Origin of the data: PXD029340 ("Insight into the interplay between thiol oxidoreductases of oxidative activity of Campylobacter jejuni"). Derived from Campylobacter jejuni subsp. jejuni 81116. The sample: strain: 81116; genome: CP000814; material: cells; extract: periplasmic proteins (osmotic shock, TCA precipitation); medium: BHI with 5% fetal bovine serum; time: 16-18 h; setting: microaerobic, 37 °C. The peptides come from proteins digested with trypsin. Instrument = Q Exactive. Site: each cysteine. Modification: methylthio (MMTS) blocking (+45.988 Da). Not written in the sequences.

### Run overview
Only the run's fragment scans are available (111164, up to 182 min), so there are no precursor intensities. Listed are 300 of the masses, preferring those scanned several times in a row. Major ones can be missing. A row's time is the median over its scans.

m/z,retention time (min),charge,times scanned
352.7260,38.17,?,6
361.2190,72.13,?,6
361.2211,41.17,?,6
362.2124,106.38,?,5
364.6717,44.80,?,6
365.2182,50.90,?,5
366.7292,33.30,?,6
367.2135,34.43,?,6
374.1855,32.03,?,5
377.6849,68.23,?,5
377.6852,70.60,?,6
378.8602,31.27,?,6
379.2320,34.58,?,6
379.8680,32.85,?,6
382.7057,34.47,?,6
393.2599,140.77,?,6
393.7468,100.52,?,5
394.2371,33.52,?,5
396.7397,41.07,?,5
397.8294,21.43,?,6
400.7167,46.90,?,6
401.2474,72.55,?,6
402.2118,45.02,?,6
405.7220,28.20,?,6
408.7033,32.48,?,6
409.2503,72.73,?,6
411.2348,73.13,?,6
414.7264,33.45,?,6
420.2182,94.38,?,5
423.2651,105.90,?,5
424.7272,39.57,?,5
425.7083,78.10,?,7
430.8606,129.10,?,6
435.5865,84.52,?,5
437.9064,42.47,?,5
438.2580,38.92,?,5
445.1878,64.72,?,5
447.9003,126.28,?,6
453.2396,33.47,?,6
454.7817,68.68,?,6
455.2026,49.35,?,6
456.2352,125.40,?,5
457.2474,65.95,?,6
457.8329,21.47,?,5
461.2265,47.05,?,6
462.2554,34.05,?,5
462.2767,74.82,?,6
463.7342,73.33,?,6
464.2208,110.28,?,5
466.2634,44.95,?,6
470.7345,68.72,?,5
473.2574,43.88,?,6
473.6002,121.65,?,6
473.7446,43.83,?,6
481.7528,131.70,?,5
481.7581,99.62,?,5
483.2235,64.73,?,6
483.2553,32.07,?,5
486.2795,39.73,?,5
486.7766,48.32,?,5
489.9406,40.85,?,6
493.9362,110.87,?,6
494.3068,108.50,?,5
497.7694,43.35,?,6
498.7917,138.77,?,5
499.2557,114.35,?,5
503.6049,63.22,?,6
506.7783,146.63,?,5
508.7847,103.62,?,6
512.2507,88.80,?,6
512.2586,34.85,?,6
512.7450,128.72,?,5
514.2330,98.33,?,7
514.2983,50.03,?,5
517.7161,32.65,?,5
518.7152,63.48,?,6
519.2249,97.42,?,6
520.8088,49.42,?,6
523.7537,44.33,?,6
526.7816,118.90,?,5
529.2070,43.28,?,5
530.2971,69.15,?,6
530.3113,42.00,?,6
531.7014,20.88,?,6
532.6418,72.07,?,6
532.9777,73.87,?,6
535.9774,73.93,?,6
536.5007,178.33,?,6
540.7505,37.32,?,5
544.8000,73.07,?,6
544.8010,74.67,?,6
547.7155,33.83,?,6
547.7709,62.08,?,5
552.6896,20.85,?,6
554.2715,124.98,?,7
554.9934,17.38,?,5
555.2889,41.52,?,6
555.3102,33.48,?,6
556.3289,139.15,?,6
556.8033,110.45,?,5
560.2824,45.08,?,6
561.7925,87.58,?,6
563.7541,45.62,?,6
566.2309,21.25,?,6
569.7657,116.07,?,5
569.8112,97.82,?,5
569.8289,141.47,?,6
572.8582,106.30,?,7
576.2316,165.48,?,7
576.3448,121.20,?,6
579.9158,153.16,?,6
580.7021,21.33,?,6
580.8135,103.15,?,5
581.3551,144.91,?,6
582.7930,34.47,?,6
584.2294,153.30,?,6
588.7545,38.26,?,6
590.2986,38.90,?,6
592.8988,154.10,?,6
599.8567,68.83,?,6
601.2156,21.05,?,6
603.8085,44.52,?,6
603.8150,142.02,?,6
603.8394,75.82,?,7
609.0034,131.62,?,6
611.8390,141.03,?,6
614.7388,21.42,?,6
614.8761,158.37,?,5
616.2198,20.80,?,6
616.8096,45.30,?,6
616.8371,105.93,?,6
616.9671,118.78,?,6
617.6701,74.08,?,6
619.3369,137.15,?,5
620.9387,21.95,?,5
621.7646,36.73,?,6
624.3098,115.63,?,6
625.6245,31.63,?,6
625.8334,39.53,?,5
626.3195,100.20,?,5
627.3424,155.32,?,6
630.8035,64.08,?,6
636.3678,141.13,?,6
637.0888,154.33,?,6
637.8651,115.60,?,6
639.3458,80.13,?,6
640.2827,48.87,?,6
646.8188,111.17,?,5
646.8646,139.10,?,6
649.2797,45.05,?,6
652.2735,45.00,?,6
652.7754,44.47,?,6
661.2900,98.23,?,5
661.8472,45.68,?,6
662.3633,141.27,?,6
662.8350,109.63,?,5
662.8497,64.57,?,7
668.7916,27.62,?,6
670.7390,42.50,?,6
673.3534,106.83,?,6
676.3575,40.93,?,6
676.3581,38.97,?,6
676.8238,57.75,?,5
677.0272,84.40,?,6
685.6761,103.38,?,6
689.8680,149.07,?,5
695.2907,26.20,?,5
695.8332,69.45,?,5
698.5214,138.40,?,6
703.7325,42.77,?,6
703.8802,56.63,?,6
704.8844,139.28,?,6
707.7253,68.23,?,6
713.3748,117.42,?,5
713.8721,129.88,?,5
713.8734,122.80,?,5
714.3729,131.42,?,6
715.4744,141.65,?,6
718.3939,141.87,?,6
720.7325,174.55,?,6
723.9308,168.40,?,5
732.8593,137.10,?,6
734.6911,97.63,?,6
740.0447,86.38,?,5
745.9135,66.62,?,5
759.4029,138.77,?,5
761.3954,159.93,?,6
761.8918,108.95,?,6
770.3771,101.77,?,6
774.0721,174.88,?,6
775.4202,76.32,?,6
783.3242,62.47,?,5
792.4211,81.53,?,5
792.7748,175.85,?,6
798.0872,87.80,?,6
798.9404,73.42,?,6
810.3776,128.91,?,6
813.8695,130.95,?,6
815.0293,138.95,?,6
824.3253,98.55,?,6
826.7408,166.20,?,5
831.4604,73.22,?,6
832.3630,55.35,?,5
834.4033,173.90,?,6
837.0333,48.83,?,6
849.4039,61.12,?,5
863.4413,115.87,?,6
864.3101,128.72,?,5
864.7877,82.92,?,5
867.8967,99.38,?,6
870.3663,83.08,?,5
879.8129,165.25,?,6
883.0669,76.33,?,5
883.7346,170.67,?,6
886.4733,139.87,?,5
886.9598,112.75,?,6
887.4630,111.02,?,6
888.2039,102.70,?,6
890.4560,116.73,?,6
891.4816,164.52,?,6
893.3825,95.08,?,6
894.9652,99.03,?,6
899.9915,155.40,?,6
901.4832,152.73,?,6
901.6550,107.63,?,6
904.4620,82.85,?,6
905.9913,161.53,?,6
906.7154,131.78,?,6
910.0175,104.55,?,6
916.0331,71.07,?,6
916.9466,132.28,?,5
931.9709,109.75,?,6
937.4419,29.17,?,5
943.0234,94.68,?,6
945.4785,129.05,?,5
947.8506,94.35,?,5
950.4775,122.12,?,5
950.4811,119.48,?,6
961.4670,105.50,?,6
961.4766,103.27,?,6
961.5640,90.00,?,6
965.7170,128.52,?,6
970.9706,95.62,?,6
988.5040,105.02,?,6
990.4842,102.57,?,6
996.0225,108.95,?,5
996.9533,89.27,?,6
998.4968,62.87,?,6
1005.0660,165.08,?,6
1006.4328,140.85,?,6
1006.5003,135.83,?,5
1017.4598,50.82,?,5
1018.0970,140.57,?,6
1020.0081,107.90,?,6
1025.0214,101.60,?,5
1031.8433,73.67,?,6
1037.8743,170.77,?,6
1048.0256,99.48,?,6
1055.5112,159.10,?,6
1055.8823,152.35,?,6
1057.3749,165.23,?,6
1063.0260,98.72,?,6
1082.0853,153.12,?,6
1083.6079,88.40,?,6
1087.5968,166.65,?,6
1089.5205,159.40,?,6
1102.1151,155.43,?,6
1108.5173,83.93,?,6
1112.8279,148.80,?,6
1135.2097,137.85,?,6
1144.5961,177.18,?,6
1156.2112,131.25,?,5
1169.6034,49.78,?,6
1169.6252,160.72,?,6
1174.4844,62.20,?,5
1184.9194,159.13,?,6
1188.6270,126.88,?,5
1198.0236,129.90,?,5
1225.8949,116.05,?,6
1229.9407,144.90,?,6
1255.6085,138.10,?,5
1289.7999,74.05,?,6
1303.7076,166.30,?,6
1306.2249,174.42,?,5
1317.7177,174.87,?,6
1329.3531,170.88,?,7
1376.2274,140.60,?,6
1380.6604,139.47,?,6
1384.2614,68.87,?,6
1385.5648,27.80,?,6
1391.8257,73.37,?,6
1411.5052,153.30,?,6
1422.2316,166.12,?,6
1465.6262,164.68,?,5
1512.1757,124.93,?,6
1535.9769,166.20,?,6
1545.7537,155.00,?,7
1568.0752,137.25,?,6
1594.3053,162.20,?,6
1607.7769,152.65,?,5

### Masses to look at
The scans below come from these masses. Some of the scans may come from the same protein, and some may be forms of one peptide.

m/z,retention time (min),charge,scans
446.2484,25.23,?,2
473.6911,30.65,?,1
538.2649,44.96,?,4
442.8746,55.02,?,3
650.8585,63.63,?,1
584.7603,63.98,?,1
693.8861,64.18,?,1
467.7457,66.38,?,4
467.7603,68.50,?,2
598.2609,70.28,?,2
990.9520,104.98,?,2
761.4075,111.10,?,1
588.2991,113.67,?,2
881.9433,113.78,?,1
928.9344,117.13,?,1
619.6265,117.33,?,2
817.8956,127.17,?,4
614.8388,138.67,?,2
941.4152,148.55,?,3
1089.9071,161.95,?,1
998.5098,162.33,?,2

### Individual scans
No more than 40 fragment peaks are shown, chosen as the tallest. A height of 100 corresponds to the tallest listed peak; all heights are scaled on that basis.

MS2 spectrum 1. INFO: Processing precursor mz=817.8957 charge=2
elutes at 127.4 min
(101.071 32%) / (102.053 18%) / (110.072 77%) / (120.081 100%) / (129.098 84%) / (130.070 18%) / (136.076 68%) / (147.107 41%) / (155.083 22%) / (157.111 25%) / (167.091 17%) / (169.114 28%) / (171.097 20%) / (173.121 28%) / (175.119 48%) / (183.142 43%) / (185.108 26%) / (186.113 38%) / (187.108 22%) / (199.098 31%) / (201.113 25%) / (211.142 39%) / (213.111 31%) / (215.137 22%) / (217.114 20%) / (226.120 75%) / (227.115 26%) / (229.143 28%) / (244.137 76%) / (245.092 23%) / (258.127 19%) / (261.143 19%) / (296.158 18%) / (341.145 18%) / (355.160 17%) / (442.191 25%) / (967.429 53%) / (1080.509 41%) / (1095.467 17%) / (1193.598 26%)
Best hit: SPQELLCGASLISDR (prob. 90%)
From: Prothrombin (F2, P00735, Bos taurus), a common contaminant
Peak annotations:
- immonium Q, 101.071
- immonium E, 102.053
- y1, 175.119
- b4, 442.191
- y9, 967.429
- y10, 1080.509
- y11, 1193.598

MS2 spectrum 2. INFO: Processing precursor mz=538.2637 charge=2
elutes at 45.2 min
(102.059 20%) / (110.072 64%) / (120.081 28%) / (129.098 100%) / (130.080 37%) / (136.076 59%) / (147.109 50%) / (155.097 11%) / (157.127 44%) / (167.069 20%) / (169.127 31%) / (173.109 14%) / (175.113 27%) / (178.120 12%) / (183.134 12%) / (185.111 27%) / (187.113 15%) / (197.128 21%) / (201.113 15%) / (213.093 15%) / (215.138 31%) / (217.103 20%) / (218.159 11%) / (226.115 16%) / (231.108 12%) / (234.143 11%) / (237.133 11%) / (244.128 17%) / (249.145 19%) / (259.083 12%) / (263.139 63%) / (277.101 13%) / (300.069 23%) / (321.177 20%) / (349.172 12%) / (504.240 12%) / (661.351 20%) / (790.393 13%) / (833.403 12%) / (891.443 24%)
Best hit: EITDIANGDK (prob. 50%)
From: Co-chaperonin GroES (groES, A8FMS5), if the peptide is right
Peak annotations:
- a2, 215.138
- y2-H2O, 244.128
- y5, 504.240
- y8, 833.403

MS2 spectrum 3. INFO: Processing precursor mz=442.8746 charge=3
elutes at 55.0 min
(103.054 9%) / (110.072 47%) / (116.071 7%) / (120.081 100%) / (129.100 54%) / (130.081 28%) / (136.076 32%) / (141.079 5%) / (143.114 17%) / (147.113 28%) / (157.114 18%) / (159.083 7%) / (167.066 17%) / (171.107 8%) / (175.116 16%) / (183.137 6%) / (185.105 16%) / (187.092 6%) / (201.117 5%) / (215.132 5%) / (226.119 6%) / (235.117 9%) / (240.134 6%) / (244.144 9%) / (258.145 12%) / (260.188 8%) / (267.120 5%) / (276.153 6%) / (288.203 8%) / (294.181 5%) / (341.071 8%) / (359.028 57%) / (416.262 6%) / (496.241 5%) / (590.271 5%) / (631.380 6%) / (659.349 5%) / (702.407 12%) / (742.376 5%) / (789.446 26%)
Best hit: FGENHFVGYEK (prob. 99%)
From: Alanine--tRNA ligase (alaS, A8FKT2)
Peak annotations:
- immonium H, 110.072
- immonium F, 120.081
- y1-H2O, 129.100
- immonium Y, 136.076
- y1, 147.113
- y2-H2O, 258.145
- y2, 276.153
- y4, 496.241
- y10++, 590.271
- y6, 742.376

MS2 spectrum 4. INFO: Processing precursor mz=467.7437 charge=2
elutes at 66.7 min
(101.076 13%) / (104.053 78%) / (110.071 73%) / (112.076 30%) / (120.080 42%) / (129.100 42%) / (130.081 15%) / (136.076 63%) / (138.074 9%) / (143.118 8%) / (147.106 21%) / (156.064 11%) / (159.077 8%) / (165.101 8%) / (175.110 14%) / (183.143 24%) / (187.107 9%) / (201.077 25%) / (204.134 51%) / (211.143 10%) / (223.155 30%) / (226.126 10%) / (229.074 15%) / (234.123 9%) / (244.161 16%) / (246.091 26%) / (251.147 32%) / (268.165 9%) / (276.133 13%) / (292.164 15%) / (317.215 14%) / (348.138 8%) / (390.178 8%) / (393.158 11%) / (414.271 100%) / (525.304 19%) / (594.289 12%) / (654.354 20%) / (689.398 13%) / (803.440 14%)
Best hit: MNFQPLGK (prob. 99%)
From: Co-chaperonin GroES (groES, A8FMS5)
Peak annotations:
- immonium M, 104.053
- immonium F, 120.080
- y2-NH3, 187.107
- y2, 204.134
- b2, 246.091
- int PLG, 268.165
- y3, 317.215
- int NFQ, 390.178
- b3, 393.158
- y4, 414.271
- y5-NH3, 525.304
- y6, 689.398
- y7, 803.440

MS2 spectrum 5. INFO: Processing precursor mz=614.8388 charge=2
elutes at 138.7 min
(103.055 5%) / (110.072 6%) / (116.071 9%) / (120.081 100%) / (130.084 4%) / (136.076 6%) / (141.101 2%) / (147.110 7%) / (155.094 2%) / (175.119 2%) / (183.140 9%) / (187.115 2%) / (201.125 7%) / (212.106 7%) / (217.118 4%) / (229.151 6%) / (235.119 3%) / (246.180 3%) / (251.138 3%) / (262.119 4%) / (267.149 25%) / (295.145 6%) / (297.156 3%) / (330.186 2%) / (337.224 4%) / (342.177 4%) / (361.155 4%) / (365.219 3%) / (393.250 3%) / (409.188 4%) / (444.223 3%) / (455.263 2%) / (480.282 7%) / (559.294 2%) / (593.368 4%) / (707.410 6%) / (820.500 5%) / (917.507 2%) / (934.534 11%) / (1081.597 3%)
Best hit: FFNLNLSFVK (prob. 99%)
From: Alanine--tRNA ligase (alaS, A8FKT2)
Peak annotations:
- immonium F, 120.081
- y1-NH3, 130.084
- y1, 147.110
- int LS, 201.125
- y2-NH3, 229.151
- y2, 246.180
- int FN, 262.119
- a2, 267.149
- b2, 295.145
- int NLN, 342.177
- y3, 393.250
- b3, 409.188
- int NLNL, 455.263
- y4, 480.282
- y5, 593.368
- y6, 707.410
- y7, 820.500
- y8-NH3, 917.507
- y8, 934.534
- y9, 1081.597

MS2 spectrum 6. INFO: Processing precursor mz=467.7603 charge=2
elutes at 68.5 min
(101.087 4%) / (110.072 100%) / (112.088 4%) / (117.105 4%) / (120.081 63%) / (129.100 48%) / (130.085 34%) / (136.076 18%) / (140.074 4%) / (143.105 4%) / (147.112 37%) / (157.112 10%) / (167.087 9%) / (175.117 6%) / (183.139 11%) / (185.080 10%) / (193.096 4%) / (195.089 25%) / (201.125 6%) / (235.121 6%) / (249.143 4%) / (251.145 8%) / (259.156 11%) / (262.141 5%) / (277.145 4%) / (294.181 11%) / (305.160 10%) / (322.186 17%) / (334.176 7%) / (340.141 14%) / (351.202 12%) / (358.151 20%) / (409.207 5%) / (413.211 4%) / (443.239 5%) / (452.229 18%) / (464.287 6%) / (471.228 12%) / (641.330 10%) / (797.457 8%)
Best hit: HGYLLGFK (prob. 99%)
From: Alanine--tRNA ligase (alaS, A8FKT2)
Peak annotations:
- immonium H, 110.072
- immonium F, 120.081
- y1-H2O, 129.100
- y1-NH3, 130.085
- immonium Y, 136.076
- y1, 147.112
- b2, 195.089
- y2, 294.181
- y3-NH3, 334.176
- b3-H2O, 340.141
- y3, 351.202
- b3, 358.151
- a4, 443.239
- y4, 464.287
- b4, 471.228
- b6, 641.330
- y7, 797.457

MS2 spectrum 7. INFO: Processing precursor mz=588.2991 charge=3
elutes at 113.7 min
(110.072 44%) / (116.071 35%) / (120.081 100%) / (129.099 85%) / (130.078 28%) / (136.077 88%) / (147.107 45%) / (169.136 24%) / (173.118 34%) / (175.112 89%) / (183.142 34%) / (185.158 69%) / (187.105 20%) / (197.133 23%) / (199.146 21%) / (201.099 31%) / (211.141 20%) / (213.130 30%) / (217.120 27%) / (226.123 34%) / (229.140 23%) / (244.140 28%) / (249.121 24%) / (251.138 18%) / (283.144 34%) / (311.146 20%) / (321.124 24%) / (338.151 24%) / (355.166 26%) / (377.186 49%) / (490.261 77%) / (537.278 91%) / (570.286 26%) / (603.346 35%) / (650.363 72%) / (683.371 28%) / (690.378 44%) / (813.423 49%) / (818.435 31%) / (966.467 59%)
Best hit: KSPQELLCGASLISDR (prob. 90%)
From: Prothrombin (F2, P00735, Bos taurus), a common contaminant
Peak annotations:
- y4, 490.261
- b5, 570.286
- y5, 603.346
- b6, 683.371
- y6, 690.378
- y8, 818.435

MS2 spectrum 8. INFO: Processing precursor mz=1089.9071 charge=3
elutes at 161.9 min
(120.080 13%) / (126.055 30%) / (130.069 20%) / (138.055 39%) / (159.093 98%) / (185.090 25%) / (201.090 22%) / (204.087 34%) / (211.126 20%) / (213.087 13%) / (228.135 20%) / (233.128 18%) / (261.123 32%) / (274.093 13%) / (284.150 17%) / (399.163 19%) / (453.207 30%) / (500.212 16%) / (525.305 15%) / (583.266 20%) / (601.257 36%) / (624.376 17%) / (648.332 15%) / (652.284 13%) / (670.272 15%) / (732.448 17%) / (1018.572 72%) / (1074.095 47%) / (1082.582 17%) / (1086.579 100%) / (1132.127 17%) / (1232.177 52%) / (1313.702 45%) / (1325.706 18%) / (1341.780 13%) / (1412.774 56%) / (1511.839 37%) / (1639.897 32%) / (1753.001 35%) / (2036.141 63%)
Best hit: ETWTTSVAEVQPSVLQVVNLPLVERPVCK (prob. 90%)
From: Prothrombin (F2, P00735, Bos taurus), a common contaminant
Peak annotations:
- immonium W, 159.093
- int PS, 185.090
- b2-H2O, 213.087
- int VQ, 228.135
- b3-H2O, 399.163
- b4-H2O, 500.212
- int PSVLQ, 525.305
- b5-H2O, 601.257
- y5, 648.332
- y18++, 1018.572
- y19-NH3++, 1074.095
- y9, 1086.579
- y20++, 1132.127
- y22++, 1232.177
- y11, 1313.702
- y12, 1412.774
- y13, 1511.839
- y14, 1639.897
- y15, 1753.001
- y18, 2036.141

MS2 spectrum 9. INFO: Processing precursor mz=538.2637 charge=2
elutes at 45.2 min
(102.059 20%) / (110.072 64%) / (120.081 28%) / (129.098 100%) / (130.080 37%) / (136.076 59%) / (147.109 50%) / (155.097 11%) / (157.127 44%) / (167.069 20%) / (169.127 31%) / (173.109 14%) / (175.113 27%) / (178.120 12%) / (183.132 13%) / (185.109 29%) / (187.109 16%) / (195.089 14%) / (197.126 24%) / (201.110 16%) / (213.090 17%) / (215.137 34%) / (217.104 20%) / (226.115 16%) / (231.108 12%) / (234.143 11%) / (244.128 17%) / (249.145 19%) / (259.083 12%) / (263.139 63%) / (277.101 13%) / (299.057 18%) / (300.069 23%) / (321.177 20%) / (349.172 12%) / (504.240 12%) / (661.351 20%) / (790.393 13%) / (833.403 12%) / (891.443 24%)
Best hit: EITDIANGDK (prob. 50%)
From: Co-chaperonin GroES (groES, A8FMS5), if the peptide is right
Peak annotations:
- a2, 215.137
- y2-H2O, 244.128
- y5, 504.240
- y8, 833.403

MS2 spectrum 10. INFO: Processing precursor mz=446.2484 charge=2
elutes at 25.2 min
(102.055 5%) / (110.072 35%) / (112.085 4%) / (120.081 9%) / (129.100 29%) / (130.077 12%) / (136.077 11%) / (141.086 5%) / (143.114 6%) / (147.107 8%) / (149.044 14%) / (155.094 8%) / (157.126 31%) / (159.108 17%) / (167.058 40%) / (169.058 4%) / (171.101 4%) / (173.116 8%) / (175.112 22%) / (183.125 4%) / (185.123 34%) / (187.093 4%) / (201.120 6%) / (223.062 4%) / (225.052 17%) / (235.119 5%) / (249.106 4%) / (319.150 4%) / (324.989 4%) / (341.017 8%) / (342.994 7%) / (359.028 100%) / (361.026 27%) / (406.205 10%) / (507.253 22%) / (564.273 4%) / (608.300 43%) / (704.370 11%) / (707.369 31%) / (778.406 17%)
Best hit: LAVTTSGSR (prob. 95%)
From: Prothrombin (F2, P00735, Bos taurus), a common contaminant
Peak annotations:
- y4, 406.205
- y5, 507.253
- y6, 608.300
- y7, 707.369
- y8, 778.406

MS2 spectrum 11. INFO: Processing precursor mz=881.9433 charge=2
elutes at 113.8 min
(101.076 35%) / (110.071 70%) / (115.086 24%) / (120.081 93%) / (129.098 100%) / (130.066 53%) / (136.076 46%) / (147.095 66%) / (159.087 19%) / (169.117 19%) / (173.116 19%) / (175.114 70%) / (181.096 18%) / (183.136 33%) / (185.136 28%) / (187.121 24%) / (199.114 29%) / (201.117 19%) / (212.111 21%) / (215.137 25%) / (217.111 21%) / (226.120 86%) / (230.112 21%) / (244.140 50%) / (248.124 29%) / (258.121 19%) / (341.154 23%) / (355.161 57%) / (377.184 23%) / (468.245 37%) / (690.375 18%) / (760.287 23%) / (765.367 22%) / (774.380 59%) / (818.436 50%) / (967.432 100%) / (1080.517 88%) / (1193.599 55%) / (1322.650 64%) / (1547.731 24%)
Against scan 1, the neutral mass is about 128.10 Da heavier. Recurring here: that scan's y9, y10 and y11.
Best hit: KSPQELLCGASLISDR (prob. 99%)
From: Prothrombin (F2, P00735, Bos taurus), a common contaminant
Peak annotations:
- int PQE, 355.161
- int PQEL, 468.245
- y6, 690.375
- y14++, 774.380
- y8, 818.436
- y9, 967.432
- y10, 1080.517
- y11, 1193.599
- y12, 1322.650

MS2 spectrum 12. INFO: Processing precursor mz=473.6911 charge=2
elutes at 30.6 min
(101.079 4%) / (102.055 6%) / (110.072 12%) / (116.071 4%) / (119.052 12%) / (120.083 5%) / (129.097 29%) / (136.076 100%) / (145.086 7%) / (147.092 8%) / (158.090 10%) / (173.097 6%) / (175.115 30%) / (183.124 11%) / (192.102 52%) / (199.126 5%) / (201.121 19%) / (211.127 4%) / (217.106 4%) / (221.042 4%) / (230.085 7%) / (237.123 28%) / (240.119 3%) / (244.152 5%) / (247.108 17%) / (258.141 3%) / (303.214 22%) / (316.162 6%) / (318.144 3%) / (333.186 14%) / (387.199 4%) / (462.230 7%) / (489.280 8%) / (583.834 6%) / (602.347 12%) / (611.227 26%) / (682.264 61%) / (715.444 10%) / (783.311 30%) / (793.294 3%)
Best hit: YTACESAR (prob. 99%)
From: Prothrombin (F2, P00735, Bos taurus), a common contaminant
Peak annotations:
- immonium E, 102.055
- immonium Y, 136.076
- y1-NH3, 158.090
- int AC, 221.042
- a2, 237.123
- b2-H2O, 247.108
- y3-NH3, 316.162
- b3-H2O, 318.144
- y3, 333.186
- y4, 462.230
- y5, 611.227
- y6, 682.264
- y7, 783.311

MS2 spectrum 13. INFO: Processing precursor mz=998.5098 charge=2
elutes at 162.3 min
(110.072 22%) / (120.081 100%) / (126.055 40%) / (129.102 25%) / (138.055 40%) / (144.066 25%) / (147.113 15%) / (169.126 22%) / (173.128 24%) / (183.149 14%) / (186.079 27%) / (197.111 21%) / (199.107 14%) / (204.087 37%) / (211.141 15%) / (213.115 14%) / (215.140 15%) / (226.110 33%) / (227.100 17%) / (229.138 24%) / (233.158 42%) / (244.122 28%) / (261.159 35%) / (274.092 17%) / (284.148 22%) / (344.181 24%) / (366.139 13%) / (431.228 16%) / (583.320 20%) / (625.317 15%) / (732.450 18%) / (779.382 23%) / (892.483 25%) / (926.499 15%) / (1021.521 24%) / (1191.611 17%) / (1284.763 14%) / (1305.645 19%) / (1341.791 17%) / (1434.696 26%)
Best hit: FLSTIENGIEIFNEELK (prob. 90%)
From: Alanine--tRNA ligase (alaS, A8FKT2)
Peak annotations:
- immonium F, 120.081
- y1-H2O, 129.102
- y1, 147.113
- b2, 261.159
- int TIE, 344.181
- b4-H2O, 431.228
- y6, 779.382
- y7, 892.483
- y8, 1021.521
- y10, 1191.611
- y11, 1305.645
- y12, 1434.696

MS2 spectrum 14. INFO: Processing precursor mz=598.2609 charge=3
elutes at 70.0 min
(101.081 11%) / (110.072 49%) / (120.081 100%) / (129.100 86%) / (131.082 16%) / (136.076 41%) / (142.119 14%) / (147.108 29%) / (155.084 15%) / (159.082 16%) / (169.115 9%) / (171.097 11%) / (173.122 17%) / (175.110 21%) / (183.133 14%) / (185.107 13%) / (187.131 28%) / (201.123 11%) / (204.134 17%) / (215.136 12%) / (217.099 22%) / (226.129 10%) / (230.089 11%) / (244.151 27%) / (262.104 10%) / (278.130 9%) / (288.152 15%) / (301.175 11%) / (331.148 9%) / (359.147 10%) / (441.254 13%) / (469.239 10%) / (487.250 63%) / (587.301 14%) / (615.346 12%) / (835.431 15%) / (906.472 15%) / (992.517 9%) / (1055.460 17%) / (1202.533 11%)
Best hit: ITDNM(ox)FCAGYKPGEGK (prob. 99%)
From: Prothrombin (F2, P00735, Bos taurus), a common contaminant
Peak annotations:
- immonium F, 120.081
- immonium Y, 136.076
- y2, 204.134
- b2, 215.136
- y5-H2O, 469.239
- y5, 487.250
- y6, 615.346
- y8, 835.431
- y9, 906.472
- y10, 1055.460
- y11, 1202.533

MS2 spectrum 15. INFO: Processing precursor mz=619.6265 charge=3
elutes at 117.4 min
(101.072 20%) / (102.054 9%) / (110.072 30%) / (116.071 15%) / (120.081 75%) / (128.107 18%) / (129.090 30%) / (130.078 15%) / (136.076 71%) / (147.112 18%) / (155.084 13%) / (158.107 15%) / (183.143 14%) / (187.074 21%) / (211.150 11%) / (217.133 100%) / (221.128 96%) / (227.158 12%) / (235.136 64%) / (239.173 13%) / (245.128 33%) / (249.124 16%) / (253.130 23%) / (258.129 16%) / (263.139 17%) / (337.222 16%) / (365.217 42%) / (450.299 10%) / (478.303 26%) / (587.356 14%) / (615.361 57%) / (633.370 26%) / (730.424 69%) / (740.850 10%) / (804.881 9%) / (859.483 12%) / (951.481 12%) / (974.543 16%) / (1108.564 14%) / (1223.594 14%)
Best hit: TFGAGEADCGLRPLFEK (prob. 90%)
From: Prothrombin (F2, P00735, Bos taurus), a common contaminant
Peak annotations:
- immonium E, 102.054
- immonium F, 120.081
- y1, 147.112
- a2, 221.128
- b2, 249.124
- y5, 633.370
- y13++, 740.850
- y15++, 804.881
- y9, 1108.564
- y10, 1223.594

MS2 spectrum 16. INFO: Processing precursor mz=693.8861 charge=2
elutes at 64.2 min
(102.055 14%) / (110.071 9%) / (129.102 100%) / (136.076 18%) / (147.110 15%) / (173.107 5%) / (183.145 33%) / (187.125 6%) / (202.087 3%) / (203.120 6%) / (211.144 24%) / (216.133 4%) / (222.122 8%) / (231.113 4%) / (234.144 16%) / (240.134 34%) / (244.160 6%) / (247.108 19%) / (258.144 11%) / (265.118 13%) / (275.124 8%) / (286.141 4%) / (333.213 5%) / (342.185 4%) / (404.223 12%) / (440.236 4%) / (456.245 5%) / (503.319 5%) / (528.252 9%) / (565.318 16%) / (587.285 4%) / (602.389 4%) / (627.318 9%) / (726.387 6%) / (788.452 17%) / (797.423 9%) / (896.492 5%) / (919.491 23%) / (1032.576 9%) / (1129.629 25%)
Best hit: EKPLMGEVVAVSK (prob. 99%)
From: Co-chaperonin GroES (groES, A8FMS5)
Peak annotations:
- a1, 102.055
- y1-H2O, 129.102
- y1, 147.110
- y2-H2O, 216.133
- y2, 234.144
- b2-H2O, 240.134
- b2, 258.144
- int GEV, 286.141
- y3, 333.213
- int PLM, 342.185
- y5, 503.319
- int PLMGE, 528.252
- y11++, 565.318
- y6, 602.389
- int PLMGEV, 627.318
- y8, 788.452
- y9, 919.491
- y10, 1032.576
- y11, 1129.629

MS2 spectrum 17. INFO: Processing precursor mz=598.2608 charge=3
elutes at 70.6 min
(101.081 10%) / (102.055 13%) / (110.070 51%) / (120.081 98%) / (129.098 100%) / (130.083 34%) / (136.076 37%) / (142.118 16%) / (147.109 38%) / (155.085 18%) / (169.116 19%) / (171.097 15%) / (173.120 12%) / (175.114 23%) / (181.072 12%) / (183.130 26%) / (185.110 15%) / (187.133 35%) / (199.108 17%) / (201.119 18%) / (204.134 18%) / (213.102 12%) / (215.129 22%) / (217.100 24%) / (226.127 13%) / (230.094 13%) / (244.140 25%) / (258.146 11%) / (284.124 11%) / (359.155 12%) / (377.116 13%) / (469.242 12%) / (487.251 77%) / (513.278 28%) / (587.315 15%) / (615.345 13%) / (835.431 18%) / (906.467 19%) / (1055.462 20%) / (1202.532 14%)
The same precursor as scan 14. Recurring here: that scan's y2, y5, y6, y8, y9, y10 and y11.
Best hit: ITDNM(ox)FCAGYKPGEGK (prob. 90%)
From: Prothrombin (F2, P00735, Bos taurus), a common contaminant
Peak annotations:
- immonium E, 102.055
- immonium F, 120.081
- immonium Y, 136.076
- y2, 204.134
- int PGE, 284.124
- y5-H2O, 469.242
- y5, 487.251
- y6, 615.345
- y8, 835.431
- y9, 906.467
- y10, 1055.462
- y11, 1202.532

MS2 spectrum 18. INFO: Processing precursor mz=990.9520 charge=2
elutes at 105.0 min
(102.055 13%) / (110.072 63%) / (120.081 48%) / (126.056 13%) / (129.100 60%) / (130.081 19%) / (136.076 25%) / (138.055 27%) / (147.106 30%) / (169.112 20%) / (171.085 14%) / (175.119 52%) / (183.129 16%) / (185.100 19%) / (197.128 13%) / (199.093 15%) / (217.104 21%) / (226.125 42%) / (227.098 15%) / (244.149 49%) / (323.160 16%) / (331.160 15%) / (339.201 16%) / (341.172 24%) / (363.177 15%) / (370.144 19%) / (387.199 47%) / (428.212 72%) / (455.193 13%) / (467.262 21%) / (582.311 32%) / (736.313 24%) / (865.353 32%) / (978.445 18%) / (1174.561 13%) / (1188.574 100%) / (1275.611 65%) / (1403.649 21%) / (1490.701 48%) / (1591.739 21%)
Best hit: SGGSTTSQSPLLETCVPDR (prob. 99%)
From: Prothrombin (F2, P00735, Bos taurus), a common contaminant
Peak annotations:
- immonium E, 102.055
- y1, 175.119
- y3, 387.199
- y6, 736.313
- y7, 865.353
- y8, 978.445
- y10, 1188.574
- y11, 1275.611
- y13, 1490.701
- y14, 1591.739

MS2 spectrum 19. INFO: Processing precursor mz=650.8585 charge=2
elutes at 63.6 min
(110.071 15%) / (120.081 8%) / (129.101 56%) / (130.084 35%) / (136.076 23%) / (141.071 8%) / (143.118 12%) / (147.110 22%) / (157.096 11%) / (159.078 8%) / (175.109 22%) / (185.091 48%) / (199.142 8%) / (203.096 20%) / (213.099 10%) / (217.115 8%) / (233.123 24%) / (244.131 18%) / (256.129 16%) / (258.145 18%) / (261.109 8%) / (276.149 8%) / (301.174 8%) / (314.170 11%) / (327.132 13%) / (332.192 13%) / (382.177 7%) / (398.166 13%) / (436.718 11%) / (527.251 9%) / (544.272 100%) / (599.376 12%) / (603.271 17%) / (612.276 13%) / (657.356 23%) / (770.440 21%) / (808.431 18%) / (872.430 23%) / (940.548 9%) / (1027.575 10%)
Best hit: TTASGIIIPDNAK (prob. 99%)
From: Co-chaperonin GroES (groES, A8FMS5)
Peak annotations:
- y1-H2O, 129.101
- y1-NH3, 130.084
- int AS, 159.078
- a2, 175.109
- b2-H2O, 185.091
- b3-H2O, 256.129
- int SGI, 258.145
- int PDN, 327.132
- y3, 332.192
- int PDNA, 398.166
- y5-NH3, 527.251
- y5, 544.272
- y6, 657.356
- y7, 770.440
- y9, 940.548
- y10, 1027.575

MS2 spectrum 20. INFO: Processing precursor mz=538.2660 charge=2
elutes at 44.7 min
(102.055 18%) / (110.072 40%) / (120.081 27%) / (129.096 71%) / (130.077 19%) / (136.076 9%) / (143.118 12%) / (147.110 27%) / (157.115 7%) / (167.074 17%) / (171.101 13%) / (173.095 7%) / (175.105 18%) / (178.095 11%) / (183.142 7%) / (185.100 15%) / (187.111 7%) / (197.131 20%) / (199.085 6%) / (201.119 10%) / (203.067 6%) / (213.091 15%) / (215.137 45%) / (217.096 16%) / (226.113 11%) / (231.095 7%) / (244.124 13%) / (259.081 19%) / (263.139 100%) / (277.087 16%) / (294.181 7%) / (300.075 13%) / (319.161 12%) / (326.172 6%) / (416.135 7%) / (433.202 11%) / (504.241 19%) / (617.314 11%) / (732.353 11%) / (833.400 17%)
Best hit: EITDIANGDK (prob. 98%)
From: Co-chaperonin GroES (groES, A8FMS5)
Peak annotations:
- a1, 102.055
- y1, 147.110
- a2, 215.137
- y3, 319.161
- b3-H2O, 326.172
- y4, 433.202
- y5, 504.241
- y6, 617.314
- y7, 732.353
- y8, 833.400

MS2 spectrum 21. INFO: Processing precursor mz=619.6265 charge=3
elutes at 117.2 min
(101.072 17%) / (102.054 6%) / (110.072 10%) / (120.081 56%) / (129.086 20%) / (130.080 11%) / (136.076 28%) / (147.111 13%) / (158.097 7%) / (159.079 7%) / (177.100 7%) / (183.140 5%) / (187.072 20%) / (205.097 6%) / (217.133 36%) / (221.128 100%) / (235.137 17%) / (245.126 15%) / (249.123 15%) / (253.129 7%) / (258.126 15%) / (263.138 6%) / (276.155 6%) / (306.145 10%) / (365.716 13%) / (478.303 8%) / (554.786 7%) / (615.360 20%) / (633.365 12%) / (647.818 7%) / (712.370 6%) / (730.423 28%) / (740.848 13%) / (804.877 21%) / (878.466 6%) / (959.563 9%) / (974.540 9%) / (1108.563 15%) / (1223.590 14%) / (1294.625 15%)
Same precursor as scan 15 and at about the same time. Shared peaks include scan 15's b2, y1, y5, y9, y10, y13++ and y15++.
Best hit: TFGAGEADCGLRPLFEK (prob. 99%)
From: Prothrombin (F2, P00735, Bos taurus), a common contaminant
Peak annotations:
- immonium E, 102.054
- immonium F, 120.081
- y1, 147.111
- int GE, 187.072
- int FG, 205.097
- a2, 221.128
- b2, 249.123
- y2, 276.155
- b3, 306.145
- y9++, 554.786
- y5, 633.365
- y11++, 647.818
- y13++, 740.848
- y15++, 804.877
- y8, 959.563
- y9, 1108.563
- y10, 1223.590
- y11, 1294.625

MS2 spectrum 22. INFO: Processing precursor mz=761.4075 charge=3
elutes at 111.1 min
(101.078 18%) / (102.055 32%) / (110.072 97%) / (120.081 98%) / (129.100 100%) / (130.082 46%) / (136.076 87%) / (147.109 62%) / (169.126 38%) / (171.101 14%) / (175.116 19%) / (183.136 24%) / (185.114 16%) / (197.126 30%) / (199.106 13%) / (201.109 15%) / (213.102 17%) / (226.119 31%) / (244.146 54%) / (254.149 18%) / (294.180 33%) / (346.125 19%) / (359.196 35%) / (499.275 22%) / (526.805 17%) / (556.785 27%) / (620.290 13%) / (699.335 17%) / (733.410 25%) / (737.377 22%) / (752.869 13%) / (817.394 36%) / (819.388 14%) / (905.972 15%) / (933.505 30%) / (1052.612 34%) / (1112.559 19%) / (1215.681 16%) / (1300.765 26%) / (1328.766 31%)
Best hit: LKRPIELSDYIHPVCLPDK (prob. 90%)
From: Prothrombin (F2, P00735, Bos taurus), a common contaminant
Peak annotations:
- immonium E, 102.055
- immonium H, 110.072
- immonium Y, 136.076
- int PVC, 346.125
- y3, 359.196
- b9++, 526.805
- b12++, 733.410
- y7, 817.394
- b15++, 905.972
- b9, 1052.612
- b10, 1215.681
- a11, 1300.765
- b11, 1328.766

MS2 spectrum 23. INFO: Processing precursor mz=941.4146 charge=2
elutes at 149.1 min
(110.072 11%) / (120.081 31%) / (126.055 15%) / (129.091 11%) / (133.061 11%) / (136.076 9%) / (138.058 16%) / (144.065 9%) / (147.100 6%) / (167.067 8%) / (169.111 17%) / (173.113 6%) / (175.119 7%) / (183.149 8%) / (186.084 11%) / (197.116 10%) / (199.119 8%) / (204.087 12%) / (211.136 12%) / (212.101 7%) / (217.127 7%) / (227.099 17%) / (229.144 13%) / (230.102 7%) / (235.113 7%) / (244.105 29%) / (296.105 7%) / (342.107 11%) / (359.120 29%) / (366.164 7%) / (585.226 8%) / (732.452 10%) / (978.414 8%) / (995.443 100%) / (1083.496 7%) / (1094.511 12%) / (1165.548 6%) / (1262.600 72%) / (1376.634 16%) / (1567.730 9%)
Best hit: DQDFNPAVPLAENFCR (prob. 99%)
From: Prothrombin (F2, P00735, Bos taurus), a common contaminant
Peak annotations:
- immonium F, 120.081
- y1, 175.119
- int NP, 212.101
- b3, 359.120
- y4, 585.226
- y8-NH3, 978.414
- y8, 995.443
- y9, 1094.511
- y10, 1165.548
- y11, 1262.600
- y12, 1376.634

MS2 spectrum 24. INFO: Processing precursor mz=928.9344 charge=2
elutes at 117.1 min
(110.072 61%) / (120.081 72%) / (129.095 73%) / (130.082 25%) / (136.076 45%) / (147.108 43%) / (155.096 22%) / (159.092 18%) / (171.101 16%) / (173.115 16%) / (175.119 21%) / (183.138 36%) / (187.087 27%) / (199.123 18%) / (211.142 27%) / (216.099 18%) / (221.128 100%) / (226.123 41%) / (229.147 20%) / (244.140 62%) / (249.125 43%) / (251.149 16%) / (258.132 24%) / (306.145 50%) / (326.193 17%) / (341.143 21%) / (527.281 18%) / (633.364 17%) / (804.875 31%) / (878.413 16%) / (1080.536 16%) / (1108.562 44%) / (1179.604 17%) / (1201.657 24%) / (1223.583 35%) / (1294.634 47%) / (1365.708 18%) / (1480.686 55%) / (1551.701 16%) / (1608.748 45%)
Same neutral mass as scan 15, in a different charge state and at about the same time. The peaks in common include scan 15's b2, y5, y9, y10 and y15++.
Best hit: TFGAGEADCGLRPLFEK (prob. 99%)
From: Prothrombin (F2, P00735, Bos taurus), a common contaminant
Peak annotations:
- immonium F, 120.081
- int PL, 211.142
- a2, 221.128
- b2, 249.125
- b3, 306.145
- y5, 633.364
- y15++, 804.875
- y16++, 878.413
- y9, 1108.562
- y10, 1223.583
- y11, 1294.634
- y13, 1480.686
- y14, 1551.701
- y15, 1608.748

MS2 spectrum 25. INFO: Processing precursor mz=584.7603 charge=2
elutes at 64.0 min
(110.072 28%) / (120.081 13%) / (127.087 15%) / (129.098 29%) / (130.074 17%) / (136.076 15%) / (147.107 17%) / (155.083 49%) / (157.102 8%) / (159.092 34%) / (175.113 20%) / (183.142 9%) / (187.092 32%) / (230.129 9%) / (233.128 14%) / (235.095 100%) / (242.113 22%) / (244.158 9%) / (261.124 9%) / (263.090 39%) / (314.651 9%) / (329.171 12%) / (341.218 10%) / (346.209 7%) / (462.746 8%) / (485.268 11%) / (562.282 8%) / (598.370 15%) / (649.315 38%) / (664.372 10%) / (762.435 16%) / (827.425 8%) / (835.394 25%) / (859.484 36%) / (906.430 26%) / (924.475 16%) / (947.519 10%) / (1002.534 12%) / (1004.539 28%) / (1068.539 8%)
Best hit: CLAWSSEQAK (prob. 99%)
From: Prothrombin (F2, P00735, Bos taurus), a common contaminant
Peak annotations:
- immonium W, 159.092
- a2, 235.095
- b2, 263.090
- y3, 346.209
- y5, 562.282
- y6, 649.315
- y7, 835.394
- y8, 906.430

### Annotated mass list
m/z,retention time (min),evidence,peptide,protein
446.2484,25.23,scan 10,LAVTTSGSR,"F2 of Bos taurus, a contaminant"
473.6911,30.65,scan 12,YTACESAR,"F2 of Bos taurus, a contaminant"
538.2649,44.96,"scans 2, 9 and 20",EITDIANGDK,groES
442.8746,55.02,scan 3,FGENHFVGYEK,alaS
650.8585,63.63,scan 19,TTASGIIIPDNAK,groES
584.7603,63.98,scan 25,CLAWSSEQAK,"F2 of Bos taurus, a contaminant"
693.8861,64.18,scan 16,EKPLMGEVVAVSK,groES
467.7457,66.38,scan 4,MNFQPLGK,groES
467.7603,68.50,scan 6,HGYLLGFK,alaS
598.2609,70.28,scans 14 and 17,ITDNM(ox)FCAGYKPGEGK,"F2 of Bos taurus, a contaminant"
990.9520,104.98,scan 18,SGGSTTSQSPLLETCVPDR,"F2 of Bos taurus, a contaminant"
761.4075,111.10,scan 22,LKRPIELSDYIHPVCLPDK,"F2 of Bos taurus, a contaminant"
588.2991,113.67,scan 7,KSPQELLCGASLISDR,"F2 of Bos taurus, a contaminant"
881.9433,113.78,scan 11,KSPQELLCGASLISDR,"F2 of Bos taurus, a contaminant"
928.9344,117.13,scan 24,TFGAGEADCGLRPLFEK,"F2 of Bos taurus, a contaminant"
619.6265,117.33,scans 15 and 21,TFGAGEADCGLRPLFEK,"F2 of Bos taurus, a contaminant"
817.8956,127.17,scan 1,SPQELLCGASLISDR,"F2 of Bos taurus, a contaminant"
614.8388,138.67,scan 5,FFNLNLSFVK,alaS
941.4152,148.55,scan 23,DQDFNPAVPLAENFCR,"F2 of Bos taurus, a contaminant"
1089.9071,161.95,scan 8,ETWTTSVAEVQPSVLQVVNLPLVERPVCK,"F2 of Bos taurus, a contaminant"
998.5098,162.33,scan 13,FLSTIENGIEIFNEELK,alaS

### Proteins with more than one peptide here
- Scans 1, 7, 8, 10, 11, 12, 14, 15, 17, 18, 21, 22, 23, 24 and 25: 11 peptides of Prothrombin (F2, P00735, Bos taurus), a common contaminant. These scans cover residues 88-95, 200-218, 226-244, 249-264, 331-347, 387-402, 471-489, 512-540 and 547-562 of its 625 residues.
- Scans 3, 5, 6 and 13: 4 peptides of Alanine--tRNA ligase (alaS, A8FKT2). These scans cover residues 306-313, 353-369, 444-454 and 513-522 of its 842 residues.
- Scans 4, 16, 19 and 20: 4 peptides of Co-chaperonin GroES (groES, A8FMS5). These scans cover residues 1-8 and 20-55 of its 86 residues. Scans 2 and 9 may belong here too.